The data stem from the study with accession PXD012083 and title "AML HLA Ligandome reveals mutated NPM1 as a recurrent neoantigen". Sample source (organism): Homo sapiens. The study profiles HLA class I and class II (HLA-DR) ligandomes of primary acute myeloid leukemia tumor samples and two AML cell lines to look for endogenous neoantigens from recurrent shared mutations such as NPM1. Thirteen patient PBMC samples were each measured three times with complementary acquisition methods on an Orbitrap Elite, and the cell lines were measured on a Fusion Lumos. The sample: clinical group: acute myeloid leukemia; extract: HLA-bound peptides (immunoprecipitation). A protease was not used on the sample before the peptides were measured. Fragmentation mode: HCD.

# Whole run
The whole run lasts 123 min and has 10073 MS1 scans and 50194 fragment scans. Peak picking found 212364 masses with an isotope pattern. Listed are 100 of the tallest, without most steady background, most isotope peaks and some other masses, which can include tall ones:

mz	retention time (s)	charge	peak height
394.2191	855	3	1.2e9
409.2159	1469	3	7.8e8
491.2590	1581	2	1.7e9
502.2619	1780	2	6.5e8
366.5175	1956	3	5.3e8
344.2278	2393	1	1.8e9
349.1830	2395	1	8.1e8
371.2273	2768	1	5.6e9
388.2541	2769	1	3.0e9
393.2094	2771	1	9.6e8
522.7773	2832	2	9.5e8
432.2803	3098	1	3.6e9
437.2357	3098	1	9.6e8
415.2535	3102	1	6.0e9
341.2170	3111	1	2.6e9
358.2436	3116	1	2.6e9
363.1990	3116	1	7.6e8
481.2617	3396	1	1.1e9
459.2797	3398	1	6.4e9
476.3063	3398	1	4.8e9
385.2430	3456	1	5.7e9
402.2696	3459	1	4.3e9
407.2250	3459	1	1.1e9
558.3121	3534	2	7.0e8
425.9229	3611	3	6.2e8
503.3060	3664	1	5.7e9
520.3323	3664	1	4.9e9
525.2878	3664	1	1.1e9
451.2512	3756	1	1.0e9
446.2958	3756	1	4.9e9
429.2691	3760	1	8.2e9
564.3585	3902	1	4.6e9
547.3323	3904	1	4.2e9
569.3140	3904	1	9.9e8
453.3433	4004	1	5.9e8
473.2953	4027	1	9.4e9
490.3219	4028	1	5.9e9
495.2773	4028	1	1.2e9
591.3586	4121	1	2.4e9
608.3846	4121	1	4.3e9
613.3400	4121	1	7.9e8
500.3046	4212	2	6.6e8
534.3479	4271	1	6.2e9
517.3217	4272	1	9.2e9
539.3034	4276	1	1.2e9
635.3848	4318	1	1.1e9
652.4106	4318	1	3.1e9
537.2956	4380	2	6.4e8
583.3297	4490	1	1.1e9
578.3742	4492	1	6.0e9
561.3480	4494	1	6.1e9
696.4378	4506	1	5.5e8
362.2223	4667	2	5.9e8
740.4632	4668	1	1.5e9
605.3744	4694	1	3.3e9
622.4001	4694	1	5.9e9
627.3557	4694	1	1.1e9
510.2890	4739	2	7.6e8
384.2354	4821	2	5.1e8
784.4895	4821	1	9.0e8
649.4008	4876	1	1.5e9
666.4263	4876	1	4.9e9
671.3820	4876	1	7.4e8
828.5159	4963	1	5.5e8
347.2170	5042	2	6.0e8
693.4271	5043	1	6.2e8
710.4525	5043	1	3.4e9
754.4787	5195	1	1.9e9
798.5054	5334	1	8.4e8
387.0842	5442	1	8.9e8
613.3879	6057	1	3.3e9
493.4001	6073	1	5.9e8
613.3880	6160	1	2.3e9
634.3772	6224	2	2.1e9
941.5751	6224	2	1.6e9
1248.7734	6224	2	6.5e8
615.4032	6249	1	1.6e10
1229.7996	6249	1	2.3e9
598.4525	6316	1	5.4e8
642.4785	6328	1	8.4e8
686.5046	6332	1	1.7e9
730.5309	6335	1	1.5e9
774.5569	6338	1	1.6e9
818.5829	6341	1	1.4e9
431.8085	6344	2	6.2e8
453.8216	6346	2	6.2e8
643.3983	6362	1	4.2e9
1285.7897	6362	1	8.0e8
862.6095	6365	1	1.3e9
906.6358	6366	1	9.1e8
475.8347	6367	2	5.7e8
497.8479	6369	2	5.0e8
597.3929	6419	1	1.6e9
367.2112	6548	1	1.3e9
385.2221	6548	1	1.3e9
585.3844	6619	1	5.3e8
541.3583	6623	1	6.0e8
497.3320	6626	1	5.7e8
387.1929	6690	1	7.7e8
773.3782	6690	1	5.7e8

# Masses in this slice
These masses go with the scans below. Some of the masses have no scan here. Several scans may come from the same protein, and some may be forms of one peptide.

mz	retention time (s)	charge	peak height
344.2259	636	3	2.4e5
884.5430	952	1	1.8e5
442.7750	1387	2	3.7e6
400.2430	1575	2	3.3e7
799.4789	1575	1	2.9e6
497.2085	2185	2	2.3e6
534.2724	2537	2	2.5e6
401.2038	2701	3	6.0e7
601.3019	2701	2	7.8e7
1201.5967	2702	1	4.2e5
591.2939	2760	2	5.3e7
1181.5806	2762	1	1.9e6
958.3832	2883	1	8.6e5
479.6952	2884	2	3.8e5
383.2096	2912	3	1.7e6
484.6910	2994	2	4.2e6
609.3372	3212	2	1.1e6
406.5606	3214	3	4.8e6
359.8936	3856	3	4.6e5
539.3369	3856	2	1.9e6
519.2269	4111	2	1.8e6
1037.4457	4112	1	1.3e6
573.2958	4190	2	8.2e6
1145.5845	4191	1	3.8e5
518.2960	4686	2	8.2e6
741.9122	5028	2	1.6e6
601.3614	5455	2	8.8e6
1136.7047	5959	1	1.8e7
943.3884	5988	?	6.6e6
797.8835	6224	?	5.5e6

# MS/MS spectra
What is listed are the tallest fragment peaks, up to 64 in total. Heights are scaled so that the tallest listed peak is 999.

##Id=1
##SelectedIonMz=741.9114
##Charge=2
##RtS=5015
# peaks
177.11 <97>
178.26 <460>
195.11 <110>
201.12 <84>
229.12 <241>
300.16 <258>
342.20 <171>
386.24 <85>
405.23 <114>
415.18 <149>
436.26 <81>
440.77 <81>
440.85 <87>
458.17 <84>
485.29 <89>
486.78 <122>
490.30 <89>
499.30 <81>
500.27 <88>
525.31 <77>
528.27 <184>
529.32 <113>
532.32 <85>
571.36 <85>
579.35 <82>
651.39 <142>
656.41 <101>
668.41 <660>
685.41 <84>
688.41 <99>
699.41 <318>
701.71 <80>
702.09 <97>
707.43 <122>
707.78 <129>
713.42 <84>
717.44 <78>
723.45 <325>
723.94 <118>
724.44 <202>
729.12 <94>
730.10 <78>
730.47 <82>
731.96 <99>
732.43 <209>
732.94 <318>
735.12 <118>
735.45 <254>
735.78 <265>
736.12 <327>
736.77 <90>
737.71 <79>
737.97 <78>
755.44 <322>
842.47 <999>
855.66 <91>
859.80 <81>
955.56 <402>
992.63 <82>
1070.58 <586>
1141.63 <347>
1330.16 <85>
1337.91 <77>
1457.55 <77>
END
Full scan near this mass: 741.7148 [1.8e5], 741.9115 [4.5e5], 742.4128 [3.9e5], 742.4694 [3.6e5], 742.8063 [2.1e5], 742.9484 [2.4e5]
Labelled peaks: 571.36 (y5), 668.41 (y6 +P), 755.44 (y7 +S), 842.47 (y8 +S), 955.56 (y9 +I), 1070.58 (y10 +D), 1141.63 (y11 +A), 229.12 (b2 +ID), 342.20 (b3 +I), 528.27 (b5 +AD), 201.12 (a2), 500.27 (a5), 300.16 (int DIA), 415.18 (int DIAD)
Best match: IDIADISSPPVLSR
Match probability: 0.99

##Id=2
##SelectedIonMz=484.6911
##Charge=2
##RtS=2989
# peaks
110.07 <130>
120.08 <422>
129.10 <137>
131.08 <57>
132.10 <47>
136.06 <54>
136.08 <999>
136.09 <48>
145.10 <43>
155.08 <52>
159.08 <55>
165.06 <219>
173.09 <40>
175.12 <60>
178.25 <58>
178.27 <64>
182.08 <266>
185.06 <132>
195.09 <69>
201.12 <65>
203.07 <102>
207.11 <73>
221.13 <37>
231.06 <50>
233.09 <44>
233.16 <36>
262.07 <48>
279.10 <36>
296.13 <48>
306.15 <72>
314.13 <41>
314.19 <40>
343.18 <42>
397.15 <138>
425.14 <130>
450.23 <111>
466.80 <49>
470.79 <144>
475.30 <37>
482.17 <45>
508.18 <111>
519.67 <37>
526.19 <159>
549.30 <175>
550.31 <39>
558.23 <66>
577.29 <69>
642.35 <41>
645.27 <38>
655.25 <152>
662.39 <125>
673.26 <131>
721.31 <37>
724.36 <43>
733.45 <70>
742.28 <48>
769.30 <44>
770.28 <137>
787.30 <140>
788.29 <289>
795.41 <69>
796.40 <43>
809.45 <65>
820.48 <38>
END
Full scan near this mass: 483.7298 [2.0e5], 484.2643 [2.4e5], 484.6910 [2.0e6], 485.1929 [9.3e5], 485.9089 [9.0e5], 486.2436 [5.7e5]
Labelled peaks: 182.08 (y1 +Y), 231.06 (b2 +DD), 425.14 (b4 +GH), 526.19 (b5 +T), 673.26 (b6 +F), 787.30 (b7 +N), 279.10 (y2-NH3), 508.18 (b5-H2O), 655.25 (b6-H2O), 769.30 (b7-H2O), 770.28 (b7-NH3), 203.07 (a2), 397.15 (a4), 645.27 (a6), 195.09 (int GH), 110.07 (Imm-H), 120.08 (Imm-F), 136.08 (Imm-Y)
Best match: DDGHTFNY
Match probability: 0.90

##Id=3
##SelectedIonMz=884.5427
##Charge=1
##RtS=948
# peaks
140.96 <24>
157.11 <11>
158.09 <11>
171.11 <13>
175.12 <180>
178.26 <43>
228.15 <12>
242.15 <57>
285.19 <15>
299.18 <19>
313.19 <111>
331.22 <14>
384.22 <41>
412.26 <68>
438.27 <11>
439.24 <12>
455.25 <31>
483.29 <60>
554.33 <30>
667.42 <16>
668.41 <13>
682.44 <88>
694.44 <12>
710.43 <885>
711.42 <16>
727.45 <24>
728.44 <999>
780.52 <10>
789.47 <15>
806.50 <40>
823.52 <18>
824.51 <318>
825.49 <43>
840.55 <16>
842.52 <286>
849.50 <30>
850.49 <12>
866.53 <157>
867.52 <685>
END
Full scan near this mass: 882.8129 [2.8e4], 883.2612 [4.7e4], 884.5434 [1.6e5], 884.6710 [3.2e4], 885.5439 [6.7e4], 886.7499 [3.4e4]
Labelled peaks: 175.12 (y1 +R), 331.22 (y2 +R), 171.11 (b2 +AV), 242.15 (b3 +A), 313.19 (b4 +A), 412.26 (b5 +V), 483.29 (b6 +A), 554.33 (b7 +A), 710.43 (b8 +R), 157.11 (y1-H2O), 285.19 (a4), 682.44 (a8), 866.53 (p-H2O), 867.52 (p-NH3), 228.15 (int AR), 299.18 (int AAR)
Best match: AVAAVAARR
Match probability: 0.98

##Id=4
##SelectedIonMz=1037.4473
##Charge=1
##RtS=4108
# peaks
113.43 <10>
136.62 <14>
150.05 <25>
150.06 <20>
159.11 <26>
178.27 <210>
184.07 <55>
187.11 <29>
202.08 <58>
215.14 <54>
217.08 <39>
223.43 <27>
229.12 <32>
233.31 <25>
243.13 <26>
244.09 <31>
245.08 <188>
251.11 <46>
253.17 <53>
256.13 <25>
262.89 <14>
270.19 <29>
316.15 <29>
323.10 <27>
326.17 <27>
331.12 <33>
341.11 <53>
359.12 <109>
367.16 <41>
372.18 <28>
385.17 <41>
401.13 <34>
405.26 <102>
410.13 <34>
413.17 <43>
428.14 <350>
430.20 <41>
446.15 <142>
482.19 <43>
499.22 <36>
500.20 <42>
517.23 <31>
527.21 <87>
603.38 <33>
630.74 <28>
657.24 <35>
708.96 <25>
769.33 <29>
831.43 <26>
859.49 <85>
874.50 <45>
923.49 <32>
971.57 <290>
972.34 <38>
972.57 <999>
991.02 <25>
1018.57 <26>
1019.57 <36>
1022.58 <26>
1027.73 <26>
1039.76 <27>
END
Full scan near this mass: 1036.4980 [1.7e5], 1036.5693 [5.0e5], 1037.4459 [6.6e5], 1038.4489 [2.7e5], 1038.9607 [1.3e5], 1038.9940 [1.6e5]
Labelled peaks: 150.06 (y1 +M), 251.11 (y2 +T), 245.08 (b2 +DE), 359.12 (b3 +N), 446.15 (b4 +S), 428.14 (b4-H2O), 527.21 (b5-H2O), 657.24 (b6-NH3), 769.33 (b7-H2O), 217.08 (a2), 331.12 (a3), 316.15 (int SVE)
Best match: DENSVELTM
Match probability: 0.99

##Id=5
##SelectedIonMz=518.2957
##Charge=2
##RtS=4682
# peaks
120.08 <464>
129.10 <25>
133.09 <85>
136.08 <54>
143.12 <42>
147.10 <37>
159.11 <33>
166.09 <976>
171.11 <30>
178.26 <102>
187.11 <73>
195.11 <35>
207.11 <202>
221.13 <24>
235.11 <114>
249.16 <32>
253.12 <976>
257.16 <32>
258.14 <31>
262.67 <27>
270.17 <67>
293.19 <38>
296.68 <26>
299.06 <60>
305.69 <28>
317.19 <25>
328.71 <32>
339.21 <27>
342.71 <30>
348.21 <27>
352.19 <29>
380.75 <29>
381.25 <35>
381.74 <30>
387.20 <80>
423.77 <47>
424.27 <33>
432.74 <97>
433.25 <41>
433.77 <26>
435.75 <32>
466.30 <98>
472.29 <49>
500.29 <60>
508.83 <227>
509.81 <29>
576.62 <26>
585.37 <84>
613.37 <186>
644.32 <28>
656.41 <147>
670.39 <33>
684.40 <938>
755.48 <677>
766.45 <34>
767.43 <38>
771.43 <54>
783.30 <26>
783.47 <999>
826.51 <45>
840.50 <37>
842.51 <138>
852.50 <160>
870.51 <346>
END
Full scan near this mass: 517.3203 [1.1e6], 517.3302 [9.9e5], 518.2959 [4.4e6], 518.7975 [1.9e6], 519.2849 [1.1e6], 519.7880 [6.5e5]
Labelled peaks: 166.09 (y1 +F), 253.12 (y2 +S), 352.19 (y3 +V), 387.20 (b3 +TER), 500.29 (b4 +I), 613.37 (b5 +I), 684.40 (b6 +A), 342.71 (b6^2+), 783.47 (b7 +V), 870.51 (b8 +S), 435.75 (b8^2+), 235.11 (y2-H2O), 766.45 (b7-NH3), 852.50 (b8-H2O), 472.29 (a4), 585.37 (a5), 656.41 (a6), 755.48 (a7), 842.51 (a8), 143.12 (int AV-CO), 159.11 (int VS-CO), 171.11 (int AV), 187.11 (int VS), 258.14 (int AVS), 120.08 (Imm-F)
Best match: TERIIAVSF
Match probability: 0.99

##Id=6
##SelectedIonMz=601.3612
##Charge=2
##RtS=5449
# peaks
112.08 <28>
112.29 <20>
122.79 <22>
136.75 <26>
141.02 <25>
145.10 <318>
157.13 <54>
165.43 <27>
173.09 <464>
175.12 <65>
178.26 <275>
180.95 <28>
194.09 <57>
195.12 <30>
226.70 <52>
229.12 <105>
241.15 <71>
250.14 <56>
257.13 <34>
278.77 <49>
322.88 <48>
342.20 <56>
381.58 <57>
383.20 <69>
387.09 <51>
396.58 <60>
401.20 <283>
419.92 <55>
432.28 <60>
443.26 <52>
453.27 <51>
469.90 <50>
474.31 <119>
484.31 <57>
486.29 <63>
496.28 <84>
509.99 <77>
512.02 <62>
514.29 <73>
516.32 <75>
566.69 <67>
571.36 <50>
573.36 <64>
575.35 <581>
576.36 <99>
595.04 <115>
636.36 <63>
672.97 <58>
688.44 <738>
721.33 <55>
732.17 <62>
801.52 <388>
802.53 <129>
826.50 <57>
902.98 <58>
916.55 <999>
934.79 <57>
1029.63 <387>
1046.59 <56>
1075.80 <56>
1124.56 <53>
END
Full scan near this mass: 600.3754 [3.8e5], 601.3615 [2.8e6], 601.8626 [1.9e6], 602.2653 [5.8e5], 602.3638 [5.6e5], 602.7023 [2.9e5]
Labelled peaks: 175.12 (y1 +R), 474.31 (y4 +TVV), 575.35 (y5 +T), 688.44 (y6 +L), 801.52 (y7 +I), 916.55 (y8 +D), 1029.63 (y9 +I), 173.09 (b2 +TA), 401.20 (b4 +ID), 514.29 (b5 +I), 383.20 (b4-H2O), 145.10 (a2), 486.29 (a5), 229.12 (int ID), 342.20 (int IDI)
Best match: TAIDILTTVVR
Match probability: 0.99

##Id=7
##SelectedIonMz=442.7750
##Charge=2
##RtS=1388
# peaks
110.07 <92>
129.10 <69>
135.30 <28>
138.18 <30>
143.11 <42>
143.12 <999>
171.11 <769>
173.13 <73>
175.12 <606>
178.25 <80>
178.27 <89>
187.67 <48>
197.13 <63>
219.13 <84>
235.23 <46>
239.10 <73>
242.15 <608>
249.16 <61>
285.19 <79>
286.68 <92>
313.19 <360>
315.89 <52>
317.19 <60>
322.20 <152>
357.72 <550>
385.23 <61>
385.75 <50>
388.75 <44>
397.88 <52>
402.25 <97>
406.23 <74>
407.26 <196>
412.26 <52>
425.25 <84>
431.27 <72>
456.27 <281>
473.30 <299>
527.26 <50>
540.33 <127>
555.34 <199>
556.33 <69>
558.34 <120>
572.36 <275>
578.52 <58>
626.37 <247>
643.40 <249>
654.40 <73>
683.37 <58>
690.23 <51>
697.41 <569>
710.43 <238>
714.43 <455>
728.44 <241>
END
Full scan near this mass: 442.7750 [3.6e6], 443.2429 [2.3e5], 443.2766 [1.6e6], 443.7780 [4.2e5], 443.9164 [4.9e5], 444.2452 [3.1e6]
Same neutral mass as scan 3, in a different charge state, but 7 min later. Recurring here: scan 3's b2, b3, b4, b5, b8 and y1.
Labelled peaks: 175.12 (y1 +R), 402.25 (y3 +AR), 473.30 (y4 +A), 572.36 (y5 +V), 286.68 (y5^2+), 643.40 (y6 +A), 322.20 (y6^2+), 714.43 (y7 +A), 357.72 (y7^2+), 407.26 (y8^2+ +V), 171.11 (b2 +AV), 242.15 (b3 +A), 313.19 (b4 +A), 412.26 (b5 +V), 710.43 (b8 +AAR), 385.23 (y3-NH3), 456.27 (y4-NH3), 555.34 (y5-NH3), 626.37 (y6-NH3), 697.41 (y7-NH3), 143.12 (a2), 285.19 (a4)
Best match: AVAAVAARR
Match probability: 0.99

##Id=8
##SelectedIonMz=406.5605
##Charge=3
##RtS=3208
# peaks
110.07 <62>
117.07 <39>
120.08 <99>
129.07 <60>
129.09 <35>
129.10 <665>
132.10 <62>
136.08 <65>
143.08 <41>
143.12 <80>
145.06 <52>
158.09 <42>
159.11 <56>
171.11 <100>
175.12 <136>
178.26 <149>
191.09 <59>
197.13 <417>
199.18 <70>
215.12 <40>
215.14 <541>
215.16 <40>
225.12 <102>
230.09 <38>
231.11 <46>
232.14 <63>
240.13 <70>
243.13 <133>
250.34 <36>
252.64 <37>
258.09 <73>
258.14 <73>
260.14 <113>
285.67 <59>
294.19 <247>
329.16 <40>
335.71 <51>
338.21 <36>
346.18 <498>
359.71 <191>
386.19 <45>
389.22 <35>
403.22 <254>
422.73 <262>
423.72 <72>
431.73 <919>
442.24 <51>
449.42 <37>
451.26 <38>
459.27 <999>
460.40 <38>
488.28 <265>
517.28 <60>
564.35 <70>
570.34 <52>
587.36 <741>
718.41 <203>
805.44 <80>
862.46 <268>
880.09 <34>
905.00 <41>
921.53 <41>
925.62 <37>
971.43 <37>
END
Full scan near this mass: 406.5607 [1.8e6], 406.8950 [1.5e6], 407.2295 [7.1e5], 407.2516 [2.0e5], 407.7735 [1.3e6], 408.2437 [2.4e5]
Labelled peaks: 175.12 (y1 +R), 232.14 (y2 +G), 346.18 (y3 +N), 459.27 (y4 +I), 587.36 (y5 +K), 294.19 (y5^2+), 718.41 (y6 +M), 359.71 (y6^2+), 805.44 (y7 +S), 403.22 (y7^2+), 862.46 (y8 +G), 431.73 (y8^2+), 488.28 (y9^2+ +I), 243.13 (b2 +EL), 158.09 (y1-NH3), 215.12 (y2-NH3), 329.16 (y3-NH3), 442.24 (y4-NH3), 570.34 (y5-NH3), 285.67 (y5-NH3^2+), 422.73 (y8-H2O^2+), 225.12 (b2-H2O), 338.21 (b3-H2O), 215.14 (a2), 117.07 (int GS-CO), 143.12 (int IG-CO), 145.06 (int GS), 171.11 (int IG), 240.13 (int IGS-H2O), 258.14 (int IGS), 260.14 (int MK)
Best match: ELIGSMKINGR
Match probability: 0.99

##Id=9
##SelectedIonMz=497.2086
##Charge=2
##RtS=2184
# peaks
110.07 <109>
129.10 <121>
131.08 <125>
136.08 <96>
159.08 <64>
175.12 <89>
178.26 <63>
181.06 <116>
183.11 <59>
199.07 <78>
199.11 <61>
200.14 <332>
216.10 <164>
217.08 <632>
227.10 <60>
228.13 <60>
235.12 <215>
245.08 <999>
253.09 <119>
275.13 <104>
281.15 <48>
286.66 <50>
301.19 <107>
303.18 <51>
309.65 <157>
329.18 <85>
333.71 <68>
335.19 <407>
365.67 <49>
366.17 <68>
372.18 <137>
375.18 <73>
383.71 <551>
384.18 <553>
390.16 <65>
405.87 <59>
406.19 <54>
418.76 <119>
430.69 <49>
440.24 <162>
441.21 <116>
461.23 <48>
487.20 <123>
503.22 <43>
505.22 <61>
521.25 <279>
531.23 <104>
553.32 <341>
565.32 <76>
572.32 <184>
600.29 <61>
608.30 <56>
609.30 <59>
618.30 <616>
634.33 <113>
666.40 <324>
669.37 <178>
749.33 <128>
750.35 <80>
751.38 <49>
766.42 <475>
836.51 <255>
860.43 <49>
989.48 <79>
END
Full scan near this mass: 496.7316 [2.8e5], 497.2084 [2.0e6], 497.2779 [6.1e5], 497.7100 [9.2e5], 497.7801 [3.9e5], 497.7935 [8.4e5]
Labelled peaks: 384.18 (y3 +HDL), 521.25 (y4 +H), 618.30 (y5 +P), 309.65 (y5^2+), 749.33 (y6 +M), 375.18 (y6^2+), 245.08 (b2 +DE), 600.29 (y5-H2O), 366.17 (y6-H2O^2+), 430.69 (y7-H2O^2+), 217.08 (a2), 372.18 (int PHH), 487.20 (int PHHD), 503.22 (int MPHH), 110.07 (Imm-H)
Best match: DEMPHHDL
Match probability: 0.98

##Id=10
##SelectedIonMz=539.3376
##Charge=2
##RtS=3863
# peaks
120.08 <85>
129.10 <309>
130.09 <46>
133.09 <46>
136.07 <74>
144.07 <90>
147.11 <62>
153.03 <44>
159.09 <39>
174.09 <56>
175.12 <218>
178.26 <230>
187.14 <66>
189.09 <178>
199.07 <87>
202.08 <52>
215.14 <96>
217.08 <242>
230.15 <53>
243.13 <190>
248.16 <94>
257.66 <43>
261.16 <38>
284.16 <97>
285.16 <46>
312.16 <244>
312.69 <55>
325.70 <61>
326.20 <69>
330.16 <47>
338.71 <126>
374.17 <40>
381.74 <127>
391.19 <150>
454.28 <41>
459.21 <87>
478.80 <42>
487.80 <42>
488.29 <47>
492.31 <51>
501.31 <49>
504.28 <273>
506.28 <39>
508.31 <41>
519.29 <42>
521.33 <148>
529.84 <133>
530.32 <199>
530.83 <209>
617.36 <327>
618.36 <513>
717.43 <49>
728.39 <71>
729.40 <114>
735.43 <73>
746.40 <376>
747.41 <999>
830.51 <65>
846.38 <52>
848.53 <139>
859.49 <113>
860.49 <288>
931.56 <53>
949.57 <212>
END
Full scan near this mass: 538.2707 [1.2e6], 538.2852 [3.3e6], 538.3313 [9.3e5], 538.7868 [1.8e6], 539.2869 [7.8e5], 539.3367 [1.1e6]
Labelled peaks: 147.11 (y1 +K), 248.16 (y2 +T), 508.31 (y4 +FL), 735.43 (y6 +NI), 848.53 (y7 +L), 949.57 (y8 +T), 230.15 (b2 +KT), 717.43 (b6), 830.51 (b7 +L), 931.56 (b8 +T), 129.10 (y1-H2O), 130.09 (y1-NH3), 530.83 (p-NH3^2+), 120.08 (Imm-F)
Best match: KTLNIFLTK
Match probability: 0.99
Probably co-isolated: DTIEIITDR/2 at m/z 538.29, with 175.12 (y1), 217.08 (b2), 330.16 (b3), 391.19 (y3), 459.21 (b4), 504.28 (y4), 617.36 (y5), 746.40 (y6), 859.49 (y7)

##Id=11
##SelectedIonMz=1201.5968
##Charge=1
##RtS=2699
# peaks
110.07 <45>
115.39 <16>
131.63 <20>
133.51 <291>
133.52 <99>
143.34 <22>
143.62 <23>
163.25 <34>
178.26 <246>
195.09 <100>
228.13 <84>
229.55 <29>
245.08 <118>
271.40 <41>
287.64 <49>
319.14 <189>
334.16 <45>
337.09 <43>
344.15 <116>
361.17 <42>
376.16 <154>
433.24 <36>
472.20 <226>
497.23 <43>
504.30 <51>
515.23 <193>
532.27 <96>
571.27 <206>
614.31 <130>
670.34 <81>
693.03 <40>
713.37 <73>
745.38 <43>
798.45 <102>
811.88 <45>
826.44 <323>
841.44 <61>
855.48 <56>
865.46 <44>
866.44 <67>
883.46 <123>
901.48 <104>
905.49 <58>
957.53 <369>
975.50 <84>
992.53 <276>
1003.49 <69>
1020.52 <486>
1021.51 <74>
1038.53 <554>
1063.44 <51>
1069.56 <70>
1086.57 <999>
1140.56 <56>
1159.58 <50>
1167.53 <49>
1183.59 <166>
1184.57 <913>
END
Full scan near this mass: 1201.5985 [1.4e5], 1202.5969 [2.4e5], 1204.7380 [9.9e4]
Labelled peaks: 319.14 (y2 +HY), 376.16 (y3 +G), 532.27 (y4 +R), 957.53 (y8), 1086.57 (y9 +E), 245.08 (b2 +DE), 344.15 (b3 +V), 472.20 (b4 +Q), 571.27 (b5 +V), 670.34 (b6 +V), 826.44 (b7 +R), 883.46 (b8 +G), 1020.52 (b9 +H), 614.31 (y5-NH3), 713.37 (y6-NH3), 865.46 (b8-H2O), 866.44 (b8-NH3), 1003.49 (b9-NH3), 798.45 (a7), 992.53 (a9), 1183.59 (p-H2O), 1184.57 (p-NH3), 195.09 (int GH), 228.13 (int VQ), 110.07 (Imm-H)
Best match: DEVQVVRGHY
Match probability: 0.99

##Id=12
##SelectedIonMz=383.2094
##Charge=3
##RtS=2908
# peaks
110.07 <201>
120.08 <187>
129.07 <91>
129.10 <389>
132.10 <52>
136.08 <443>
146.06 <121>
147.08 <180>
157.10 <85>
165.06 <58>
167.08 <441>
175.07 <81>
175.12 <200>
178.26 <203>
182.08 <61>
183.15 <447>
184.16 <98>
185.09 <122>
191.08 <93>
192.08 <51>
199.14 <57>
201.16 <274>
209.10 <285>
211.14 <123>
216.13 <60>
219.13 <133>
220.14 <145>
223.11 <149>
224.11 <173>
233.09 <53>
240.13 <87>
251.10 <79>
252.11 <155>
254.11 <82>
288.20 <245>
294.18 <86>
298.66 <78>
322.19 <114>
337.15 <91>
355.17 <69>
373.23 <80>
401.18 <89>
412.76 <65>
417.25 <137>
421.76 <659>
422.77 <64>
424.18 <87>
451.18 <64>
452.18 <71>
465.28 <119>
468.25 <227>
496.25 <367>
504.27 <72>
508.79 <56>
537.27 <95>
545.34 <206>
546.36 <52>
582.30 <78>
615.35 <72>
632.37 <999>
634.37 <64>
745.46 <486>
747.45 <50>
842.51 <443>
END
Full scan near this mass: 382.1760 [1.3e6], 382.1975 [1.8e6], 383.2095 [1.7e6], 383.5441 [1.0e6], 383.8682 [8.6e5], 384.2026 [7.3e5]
Labelled peaks: 175.12 (y1 +R), 288.20 (y2 +L), 417.25 (y3 +E), 545.34 (y4 +K), 632.37 (y5 +S), 745.46 (y6 +L), 373.23 (y6^2+), 842.51 (y7 +P), 421.76 (y7^2+), 465.28 (y8^2+ +S), 508.79 (y9^2+ +S), 615.35 (y5-NH3), 412.76 (y7-H2O^2+), 191.08 (a2)
Best match: MSSPLSKELR
Match probability: 0.99

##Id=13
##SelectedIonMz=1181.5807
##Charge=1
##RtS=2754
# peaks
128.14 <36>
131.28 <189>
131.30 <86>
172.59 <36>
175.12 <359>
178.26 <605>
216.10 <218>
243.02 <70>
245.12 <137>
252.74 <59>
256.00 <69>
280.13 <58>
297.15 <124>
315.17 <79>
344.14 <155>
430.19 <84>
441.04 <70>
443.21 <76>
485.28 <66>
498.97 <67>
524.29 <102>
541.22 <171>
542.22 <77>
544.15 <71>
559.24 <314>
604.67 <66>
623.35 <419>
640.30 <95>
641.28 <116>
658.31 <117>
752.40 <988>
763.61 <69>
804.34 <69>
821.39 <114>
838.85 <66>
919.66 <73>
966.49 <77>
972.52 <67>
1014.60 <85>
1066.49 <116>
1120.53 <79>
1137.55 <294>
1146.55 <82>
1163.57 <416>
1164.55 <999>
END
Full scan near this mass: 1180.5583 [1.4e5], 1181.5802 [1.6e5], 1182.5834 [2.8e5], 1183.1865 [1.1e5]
Labelled peaks: 175.12 (y1 +R), 524.29 (y4 +YVS), 623.35 (y5 +V), 752.40 (y6 +E), 966.49 (y8 +VD), 216.10 (b2 +NT), 315.17 (b3 +V), 430.19 (b4 +D), 559.24 (b5 +E), 658.31 (b6 +V), 541.22 (b5-H2O), 542.22 (b5-NH3), 640.30 (b6-H2O), 641.28 (b6-NH3), 804.34 (b7-NH3), 1163.57 (p-H2O), 1164.55 (p-NH3), 344.14 (int VDE), 443.21 (int VDEV)
Best match: NTVDEVYVSR
Match probability: 0.99

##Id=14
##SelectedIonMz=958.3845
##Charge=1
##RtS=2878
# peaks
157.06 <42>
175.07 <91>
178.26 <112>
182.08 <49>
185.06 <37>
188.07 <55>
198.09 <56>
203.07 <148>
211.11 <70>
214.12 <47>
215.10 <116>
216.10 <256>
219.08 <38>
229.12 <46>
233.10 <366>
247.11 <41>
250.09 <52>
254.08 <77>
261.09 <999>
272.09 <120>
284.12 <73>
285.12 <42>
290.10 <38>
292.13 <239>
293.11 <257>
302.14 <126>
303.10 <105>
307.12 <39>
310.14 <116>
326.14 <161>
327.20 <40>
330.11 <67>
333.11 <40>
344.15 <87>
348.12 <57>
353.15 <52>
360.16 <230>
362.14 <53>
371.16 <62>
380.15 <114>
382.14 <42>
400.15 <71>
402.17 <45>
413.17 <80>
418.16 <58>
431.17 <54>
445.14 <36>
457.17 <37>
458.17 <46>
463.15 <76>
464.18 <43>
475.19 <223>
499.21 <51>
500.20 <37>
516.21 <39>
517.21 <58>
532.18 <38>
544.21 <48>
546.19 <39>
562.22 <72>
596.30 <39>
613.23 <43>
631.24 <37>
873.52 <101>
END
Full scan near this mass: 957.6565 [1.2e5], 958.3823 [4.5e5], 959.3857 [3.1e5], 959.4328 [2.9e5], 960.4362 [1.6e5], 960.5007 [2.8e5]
Labelled peaks: 182.08 (y1 +Y), 310.14 (y2 +Q), 261.09 (b2 +ME), 360.16 (b3 +V), 475.19 (b4 +D), 562.22 (b5 +S), 292.13 (y2-H2O), 457.17 (b4-H2O), 544.21 (b5-H2O), 631.24 (b6-H2O), 233.10 (a2), 272.09 (int DSS-H2O), 284.12 (int VDS-H2O), 290.10 (int DSS), 302.14 (int VDS), 326.14 (int EVD-H2O), 344.15 (int EVD), 418.16 (int DSSQ)
Best match: MEVDSSQY
Match probability: 0.99

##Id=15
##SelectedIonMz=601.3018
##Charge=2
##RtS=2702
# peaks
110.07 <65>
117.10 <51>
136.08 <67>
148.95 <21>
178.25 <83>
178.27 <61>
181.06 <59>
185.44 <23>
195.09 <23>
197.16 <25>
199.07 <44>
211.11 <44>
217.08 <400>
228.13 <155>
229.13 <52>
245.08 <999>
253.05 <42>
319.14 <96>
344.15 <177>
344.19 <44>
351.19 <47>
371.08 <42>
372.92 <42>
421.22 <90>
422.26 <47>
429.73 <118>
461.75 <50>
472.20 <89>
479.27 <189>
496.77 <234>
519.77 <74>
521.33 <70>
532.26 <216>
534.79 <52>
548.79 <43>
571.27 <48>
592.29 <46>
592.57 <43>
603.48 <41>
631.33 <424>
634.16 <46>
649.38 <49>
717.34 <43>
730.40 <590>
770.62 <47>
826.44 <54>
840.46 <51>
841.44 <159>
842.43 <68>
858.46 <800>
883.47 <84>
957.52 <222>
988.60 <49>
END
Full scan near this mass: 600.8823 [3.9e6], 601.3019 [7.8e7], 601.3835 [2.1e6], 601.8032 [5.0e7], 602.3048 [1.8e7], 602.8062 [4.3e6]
The same neutral mass as scan 11, at another charge and at about the same time. Shared peaks include that scan's b3, b4, b5, b7, b8, y2, y4 and y8.
Labelled peaks: 319.14 (y2 +HY), 532.26 (y4 +RG), 631.33 (y5 +V), 730.40 (y6 +V), 858.46 (y7 +Q), 429.73 (y7^2+), 957.52 (y8 +V), 479.27 (y8^2+), 245.08 (b2 +DE), 344.15 (b3 +V), 472.20 (b4 +Q), 571.27 (b5 +V), 826.44 (b7 +VR), 883.47 (b8 +G), 841.44 (y7-NH3), 421.22 (y7-NH3^2+), 534.79 (y9-H2O^2+), 217.08 (a2), 592.29 (p-H2O^2+), 195.09 (int GH), 228.13 (int VQ), 351.19 (int RGH), 110.07 (Imm-H), 136.08 (Imm-Y)
Best match: DEVQVVRGHY
Match probability: 0.99

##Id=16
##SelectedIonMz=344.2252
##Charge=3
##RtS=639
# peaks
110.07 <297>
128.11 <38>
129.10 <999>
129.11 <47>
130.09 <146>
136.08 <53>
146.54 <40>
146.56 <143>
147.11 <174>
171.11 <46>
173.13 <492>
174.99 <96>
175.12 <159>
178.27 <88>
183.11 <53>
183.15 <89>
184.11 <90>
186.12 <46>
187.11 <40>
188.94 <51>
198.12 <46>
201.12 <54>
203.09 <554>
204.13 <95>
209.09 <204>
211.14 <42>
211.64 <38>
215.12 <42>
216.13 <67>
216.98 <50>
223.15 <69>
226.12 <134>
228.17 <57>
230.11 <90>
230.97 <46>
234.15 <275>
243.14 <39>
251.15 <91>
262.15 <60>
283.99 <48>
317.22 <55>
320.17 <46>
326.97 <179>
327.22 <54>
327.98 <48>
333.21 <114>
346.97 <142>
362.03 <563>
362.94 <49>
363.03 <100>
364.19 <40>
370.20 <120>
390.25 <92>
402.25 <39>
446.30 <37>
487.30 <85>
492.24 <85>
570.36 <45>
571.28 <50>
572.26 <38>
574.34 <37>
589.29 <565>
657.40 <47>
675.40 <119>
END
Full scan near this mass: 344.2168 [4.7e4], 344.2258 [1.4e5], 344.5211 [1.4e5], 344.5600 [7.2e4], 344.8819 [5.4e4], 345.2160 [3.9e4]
Labelled peaks: 147.11 (y1 +K), 234.15 (y2 +S), 333.21 (y3 +V), 446.30 (y4 +L), 675.40 (y6 +TQ), 402.25 (y7^2+ +K), 228.17 (b2 +KV), 129.10 (y1-H2O), 130.09 (y1-NH3), 216.13 (y2-H2O), 657.40 (y6-H2O), 211.14 (b2-NH3)
Best match: KVKTQLVSK
Match probability: 0.90

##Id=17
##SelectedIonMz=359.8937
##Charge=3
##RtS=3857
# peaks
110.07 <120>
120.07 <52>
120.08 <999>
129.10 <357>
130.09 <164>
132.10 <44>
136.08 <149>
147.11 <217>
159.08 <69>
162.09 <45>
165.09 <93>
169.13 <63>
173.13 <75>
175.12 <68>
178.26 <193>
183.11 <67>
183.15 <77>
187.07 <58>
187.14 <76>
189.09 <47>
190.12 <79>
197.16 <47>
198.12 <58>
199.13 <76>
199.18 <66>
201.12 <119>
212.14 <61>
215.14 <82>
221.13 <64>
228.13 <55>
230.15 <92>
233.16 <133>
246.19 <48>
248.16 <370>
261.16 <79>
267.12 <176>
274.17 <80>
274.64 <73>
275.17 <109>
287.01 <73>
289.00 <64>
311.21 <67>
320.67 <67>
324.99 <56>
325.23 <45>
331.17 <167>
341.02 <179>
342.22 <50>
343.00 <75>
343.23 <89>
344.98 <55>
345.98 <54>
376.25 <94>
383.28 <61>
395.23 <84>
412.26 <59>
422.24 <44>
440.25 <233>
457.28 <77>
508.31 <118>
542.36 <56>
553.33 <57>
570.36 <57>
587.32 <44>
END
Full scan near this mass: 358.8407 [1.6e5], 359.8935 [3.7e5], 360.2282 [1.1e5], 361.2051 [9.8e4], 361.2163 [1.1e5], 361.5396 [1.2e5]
Same neutral mass as scan 10, in a different charge state and at about the same time. The peaks in common include scan 10's b2, y1, y2 and y4.
Labelled peaks: 147.11 (y1 +K), 248.16 (y2 +T), 508.31 (y4 +FL), 311.21 (y5^2+ +I), 230.15 (b2 +KT), 343.23 (b3 +L), 457.28 (b4 +N), 570.36 (b5 +I), 129.10 (y1-H2O), 130.09 (y1-NH3), 212.14 (b2-H2O), 325.23 (b3-H2O), 440.25 (b4-NH3), 553.33 (b5-NH3), 120.08 (Imm-F)
Best match: KTLNIFLTK
Match probability: 0.99

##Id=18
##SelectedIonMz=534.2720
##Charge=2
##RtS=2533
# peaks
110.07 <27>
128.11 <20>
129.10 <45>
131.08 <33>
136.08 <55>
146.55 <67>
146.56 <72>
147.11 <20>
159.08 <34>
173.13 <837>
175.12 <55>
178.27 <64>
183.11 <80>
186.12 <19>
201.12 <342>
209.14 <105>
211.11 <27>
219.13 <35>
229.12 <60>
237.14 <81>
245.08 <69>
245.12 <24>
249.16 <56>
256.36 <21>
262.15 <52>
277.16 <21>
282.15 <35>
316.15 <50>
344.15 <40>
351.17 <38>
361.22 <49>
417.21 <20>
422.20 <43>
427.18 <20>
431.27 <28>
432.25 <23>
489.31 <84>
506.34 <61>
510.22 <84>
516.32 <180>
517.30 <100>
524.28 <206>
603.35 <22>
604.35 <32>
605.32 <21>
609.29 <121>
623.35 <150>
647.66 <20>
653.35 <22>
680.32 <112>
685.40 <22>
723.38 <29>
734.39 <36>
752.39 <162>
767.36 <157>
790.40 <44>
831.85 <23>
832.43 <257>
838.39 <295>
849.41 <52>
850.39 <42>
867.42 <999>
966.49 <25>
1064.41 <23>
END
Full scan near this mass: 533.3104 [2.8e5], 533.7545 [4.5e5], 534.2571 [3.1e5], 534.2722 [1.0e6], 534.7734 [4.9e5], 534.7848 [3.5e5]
Against scan 13, the neutral mass is about 114.04 Da lighter. The peaks in common include that scan's y1, y4, y5, y6 and y8. Moved by the same mass: that scan's b3 to 201.12 (b2 here), b4 to 316.15 (b3 here).
Labelled peaks: 175.12 (y1 +R), 262.15 (y2 +S), 361.22 (y3 +V), 524.28 (y4 +Y), 623.35 (y5 +V), 752.39 (y6 +E), 867.42 (y7 +D), 966.49 (y8 +V), 201.12 (b2 +TV), 316.15 (b3 +D), 245.12 (y2-NH3), 734.39 (y6-H2O), 849.41 (y7-H2O), 183.11 (b2-H2O), 427.18 (b4-H2O), 173.13 (a2), 211.11 (int EV-H2O), 229.12 (int EV), 245.08 (int DE), 344.15 (int VDE), 136.08 (Imm-Y)
Best match: TVDEVYVSR
Match probability: 0.99

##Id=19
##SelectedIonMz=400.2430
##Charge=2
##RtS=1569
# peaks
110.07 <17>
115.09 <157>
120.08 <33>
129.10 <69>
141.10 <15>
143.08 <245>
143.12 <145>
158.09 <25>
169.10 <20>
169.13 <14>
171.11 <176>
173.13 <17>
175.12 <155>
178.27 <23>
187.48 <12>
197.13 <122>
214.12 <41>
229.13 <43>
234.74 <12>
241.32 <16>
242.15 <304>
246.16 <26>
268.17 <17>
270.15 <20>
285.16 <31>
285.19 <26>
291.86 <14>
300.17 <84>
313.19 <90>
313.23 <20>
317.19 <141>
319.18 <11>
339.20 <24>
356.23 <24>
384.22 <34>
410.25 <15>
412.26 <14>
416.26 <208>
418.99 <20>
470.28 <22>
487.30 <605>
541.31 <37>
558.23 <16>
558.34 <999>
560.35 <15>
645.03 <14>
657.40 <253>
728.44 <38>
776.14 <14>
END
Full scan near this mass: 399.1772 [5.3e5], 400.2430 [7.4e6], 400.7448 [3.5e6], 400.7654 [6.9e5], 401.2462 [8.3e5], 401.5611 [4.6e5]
Labelled peaks: 175.12 (y1 +R), 246.16 (y2 +A), 317.19 (y3 +A), 416.26 (y4 +V), 487.30 (y5 +A), 558.34 (y6 +A), 657.40 (y7 +V), 728.44 (y8 +A), 143.08 (b2 +AA), 242.15 (b3 +V), 313.19 (b4 +A), 384.22 (b5 +A), 158.09 (y1-NH3), 229.13 (y2-NH3), 300.17 (y3-NH3), 470.28 (y5-NH3), 541.31 (y6-NH3), 115.09 (a2), 285.19 (a4), 356.23 (a5), 143.12 (int AV-CO), 171.11 (int AV)
Best match: AAVAAVAAR
Match probability: 0.99

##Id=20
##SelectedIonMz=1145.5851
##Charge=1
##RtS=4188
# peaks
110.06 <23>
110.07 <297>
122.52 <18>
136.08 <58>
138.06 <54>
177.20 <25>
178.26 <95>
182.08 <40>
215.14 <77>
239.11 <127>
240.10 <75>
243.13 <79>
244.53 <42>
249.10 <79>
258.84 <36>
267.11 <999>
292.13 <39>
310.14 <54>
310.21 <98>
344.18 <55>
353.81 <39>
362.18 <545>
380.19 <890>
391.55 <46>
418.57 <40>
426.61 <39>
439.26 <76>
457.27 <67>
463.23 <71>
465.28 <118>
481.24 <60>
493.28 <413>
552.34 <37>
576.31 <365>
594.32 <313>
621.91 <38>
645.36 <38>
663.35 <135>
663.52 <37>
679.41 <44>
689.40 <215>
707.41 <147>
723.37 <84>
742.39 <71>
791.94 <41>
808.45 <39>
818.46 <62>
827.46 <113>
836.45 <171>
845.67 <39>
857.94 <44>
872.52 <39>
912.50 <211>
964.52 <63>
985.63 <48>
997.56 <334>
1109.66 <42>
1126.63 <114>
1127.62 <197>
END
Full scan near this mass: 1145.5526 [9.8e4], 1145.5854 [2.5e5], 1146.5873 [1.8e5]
Labelled peaks: 182.08 (y1 +Y), 310.14 (y2 +Q), 267.11 (b2 +HE), 380.19 (b3 +I), 493.28 (b4 +I), 594.32 (b5 +T), 707.41 (b6 +L), 836.45 (b7 +E), 964.52 (b8 +Q), 292.13 (y2-H2O), 576.31 (b5-H2O), 689.40 (b6-H2O), 239.11 (a2), 465.28 (a4), 215.14 (int IT), 243.13 (int EI), 457.27 (int EIIT), 110.07 (Imm-H), 136.08 (Imm-Y)
Best match: HEIITLEQY
Match probability: 0.99

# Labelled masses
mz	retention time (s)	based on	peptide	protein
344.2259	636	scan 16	KVKTQLVSK	MORC3
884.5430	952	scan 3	AVAAVAARR	GANAB
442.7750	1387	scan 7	AVAAVAARR	GANAB
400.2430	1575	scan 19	AAVAAVAAR	GANAB
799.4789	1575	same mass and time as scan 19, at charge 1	AAVAAVAAR	GANAB
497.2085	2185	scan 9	DEMPHHDL	TNS3
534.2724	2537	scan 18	TVDEVYVSR	STAT2
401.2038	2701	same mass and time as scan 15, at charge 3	DEVQVVRGHY	RPL26 (or a close relative)
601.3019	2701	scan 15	DEVQVVRGHY	RPL26 (or a close relative)
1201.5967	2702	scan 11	DEVQVVRGHY	RPL26 (or a close relative)
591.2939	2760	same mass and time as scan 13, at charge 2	NTVDEVYVSR	STAT2
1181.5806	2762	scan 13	NTVDEVYVSR	STAT2
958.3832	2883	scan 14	MEVDSSQY	NEK9
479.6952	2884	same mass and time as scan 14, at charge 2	MEVDSSQY	NEK9
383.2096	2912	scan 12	MSSPLSKELR	RPL26 (or a close relative)
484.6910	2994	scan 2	DDGHTFNY	GANAB
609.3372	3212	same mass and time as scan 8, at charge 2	ELIGSMKINGR	UTP18
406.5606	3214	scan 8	ELIGSMKINGR	UTP18
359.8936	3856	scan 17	KTLNIFLTK	NEK9
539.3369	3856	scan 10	KTLNIFLTK	NEK9
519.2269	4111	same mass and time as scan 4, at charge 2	DENSVELTM	GANAB
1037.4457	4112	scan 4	DENSVELTM	GANAB
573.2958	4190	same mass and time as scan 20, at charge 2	HEIITLEQY	PDS5B
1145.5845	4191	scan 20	HEIITLEQY	PDS5B
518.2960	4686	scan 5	TERIIAVSF	TNS3 (or a close relative)
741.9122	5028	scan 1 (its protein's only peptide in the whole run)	IDIADISSPPVLSR	INTS14 (rests on one peptide)
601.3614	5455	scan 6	TAIDILTTVVR	IPO9
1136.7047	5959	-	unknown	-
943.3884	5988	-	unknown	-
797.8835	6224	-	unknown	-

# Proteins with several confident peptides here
- Scans 2, 3, 4, 7 and 19: 4 peptides of Neutral alpha-glucosidase AB (GANAB, Q14697). These scans cover residues 2-11, 134-142 and 847-854 of its 944 residues.
- Scans 5 and 9: 2 peptides of Tensin-3 (TNS3, Q68CZ2). These scans cover residues 13-21 and 480-487 of its 1445 residues. 1 of the peptides could also come from a close relative.
- Scans 10, 14 and 17: 2 peptides of Serine/threonine-protein kinase Nek9 (NEK9, Q8TD19). These scans cover residues 178-186 and 270-277 of its 979 residues.
- Scans 11, 12 and 15: 2 peptides of Large ribosomal subunit protein uL24 (RPL26, P61254). These scans cover residues 30-39 and 53-62 of its 145 residues. Each could also come from a close relative.
- Scans 13 and 18: 2 peptides of Signal transducer and activator of transcription 2 (STAT2, P52630). These scans cover residues 827-836 of its 851 residues.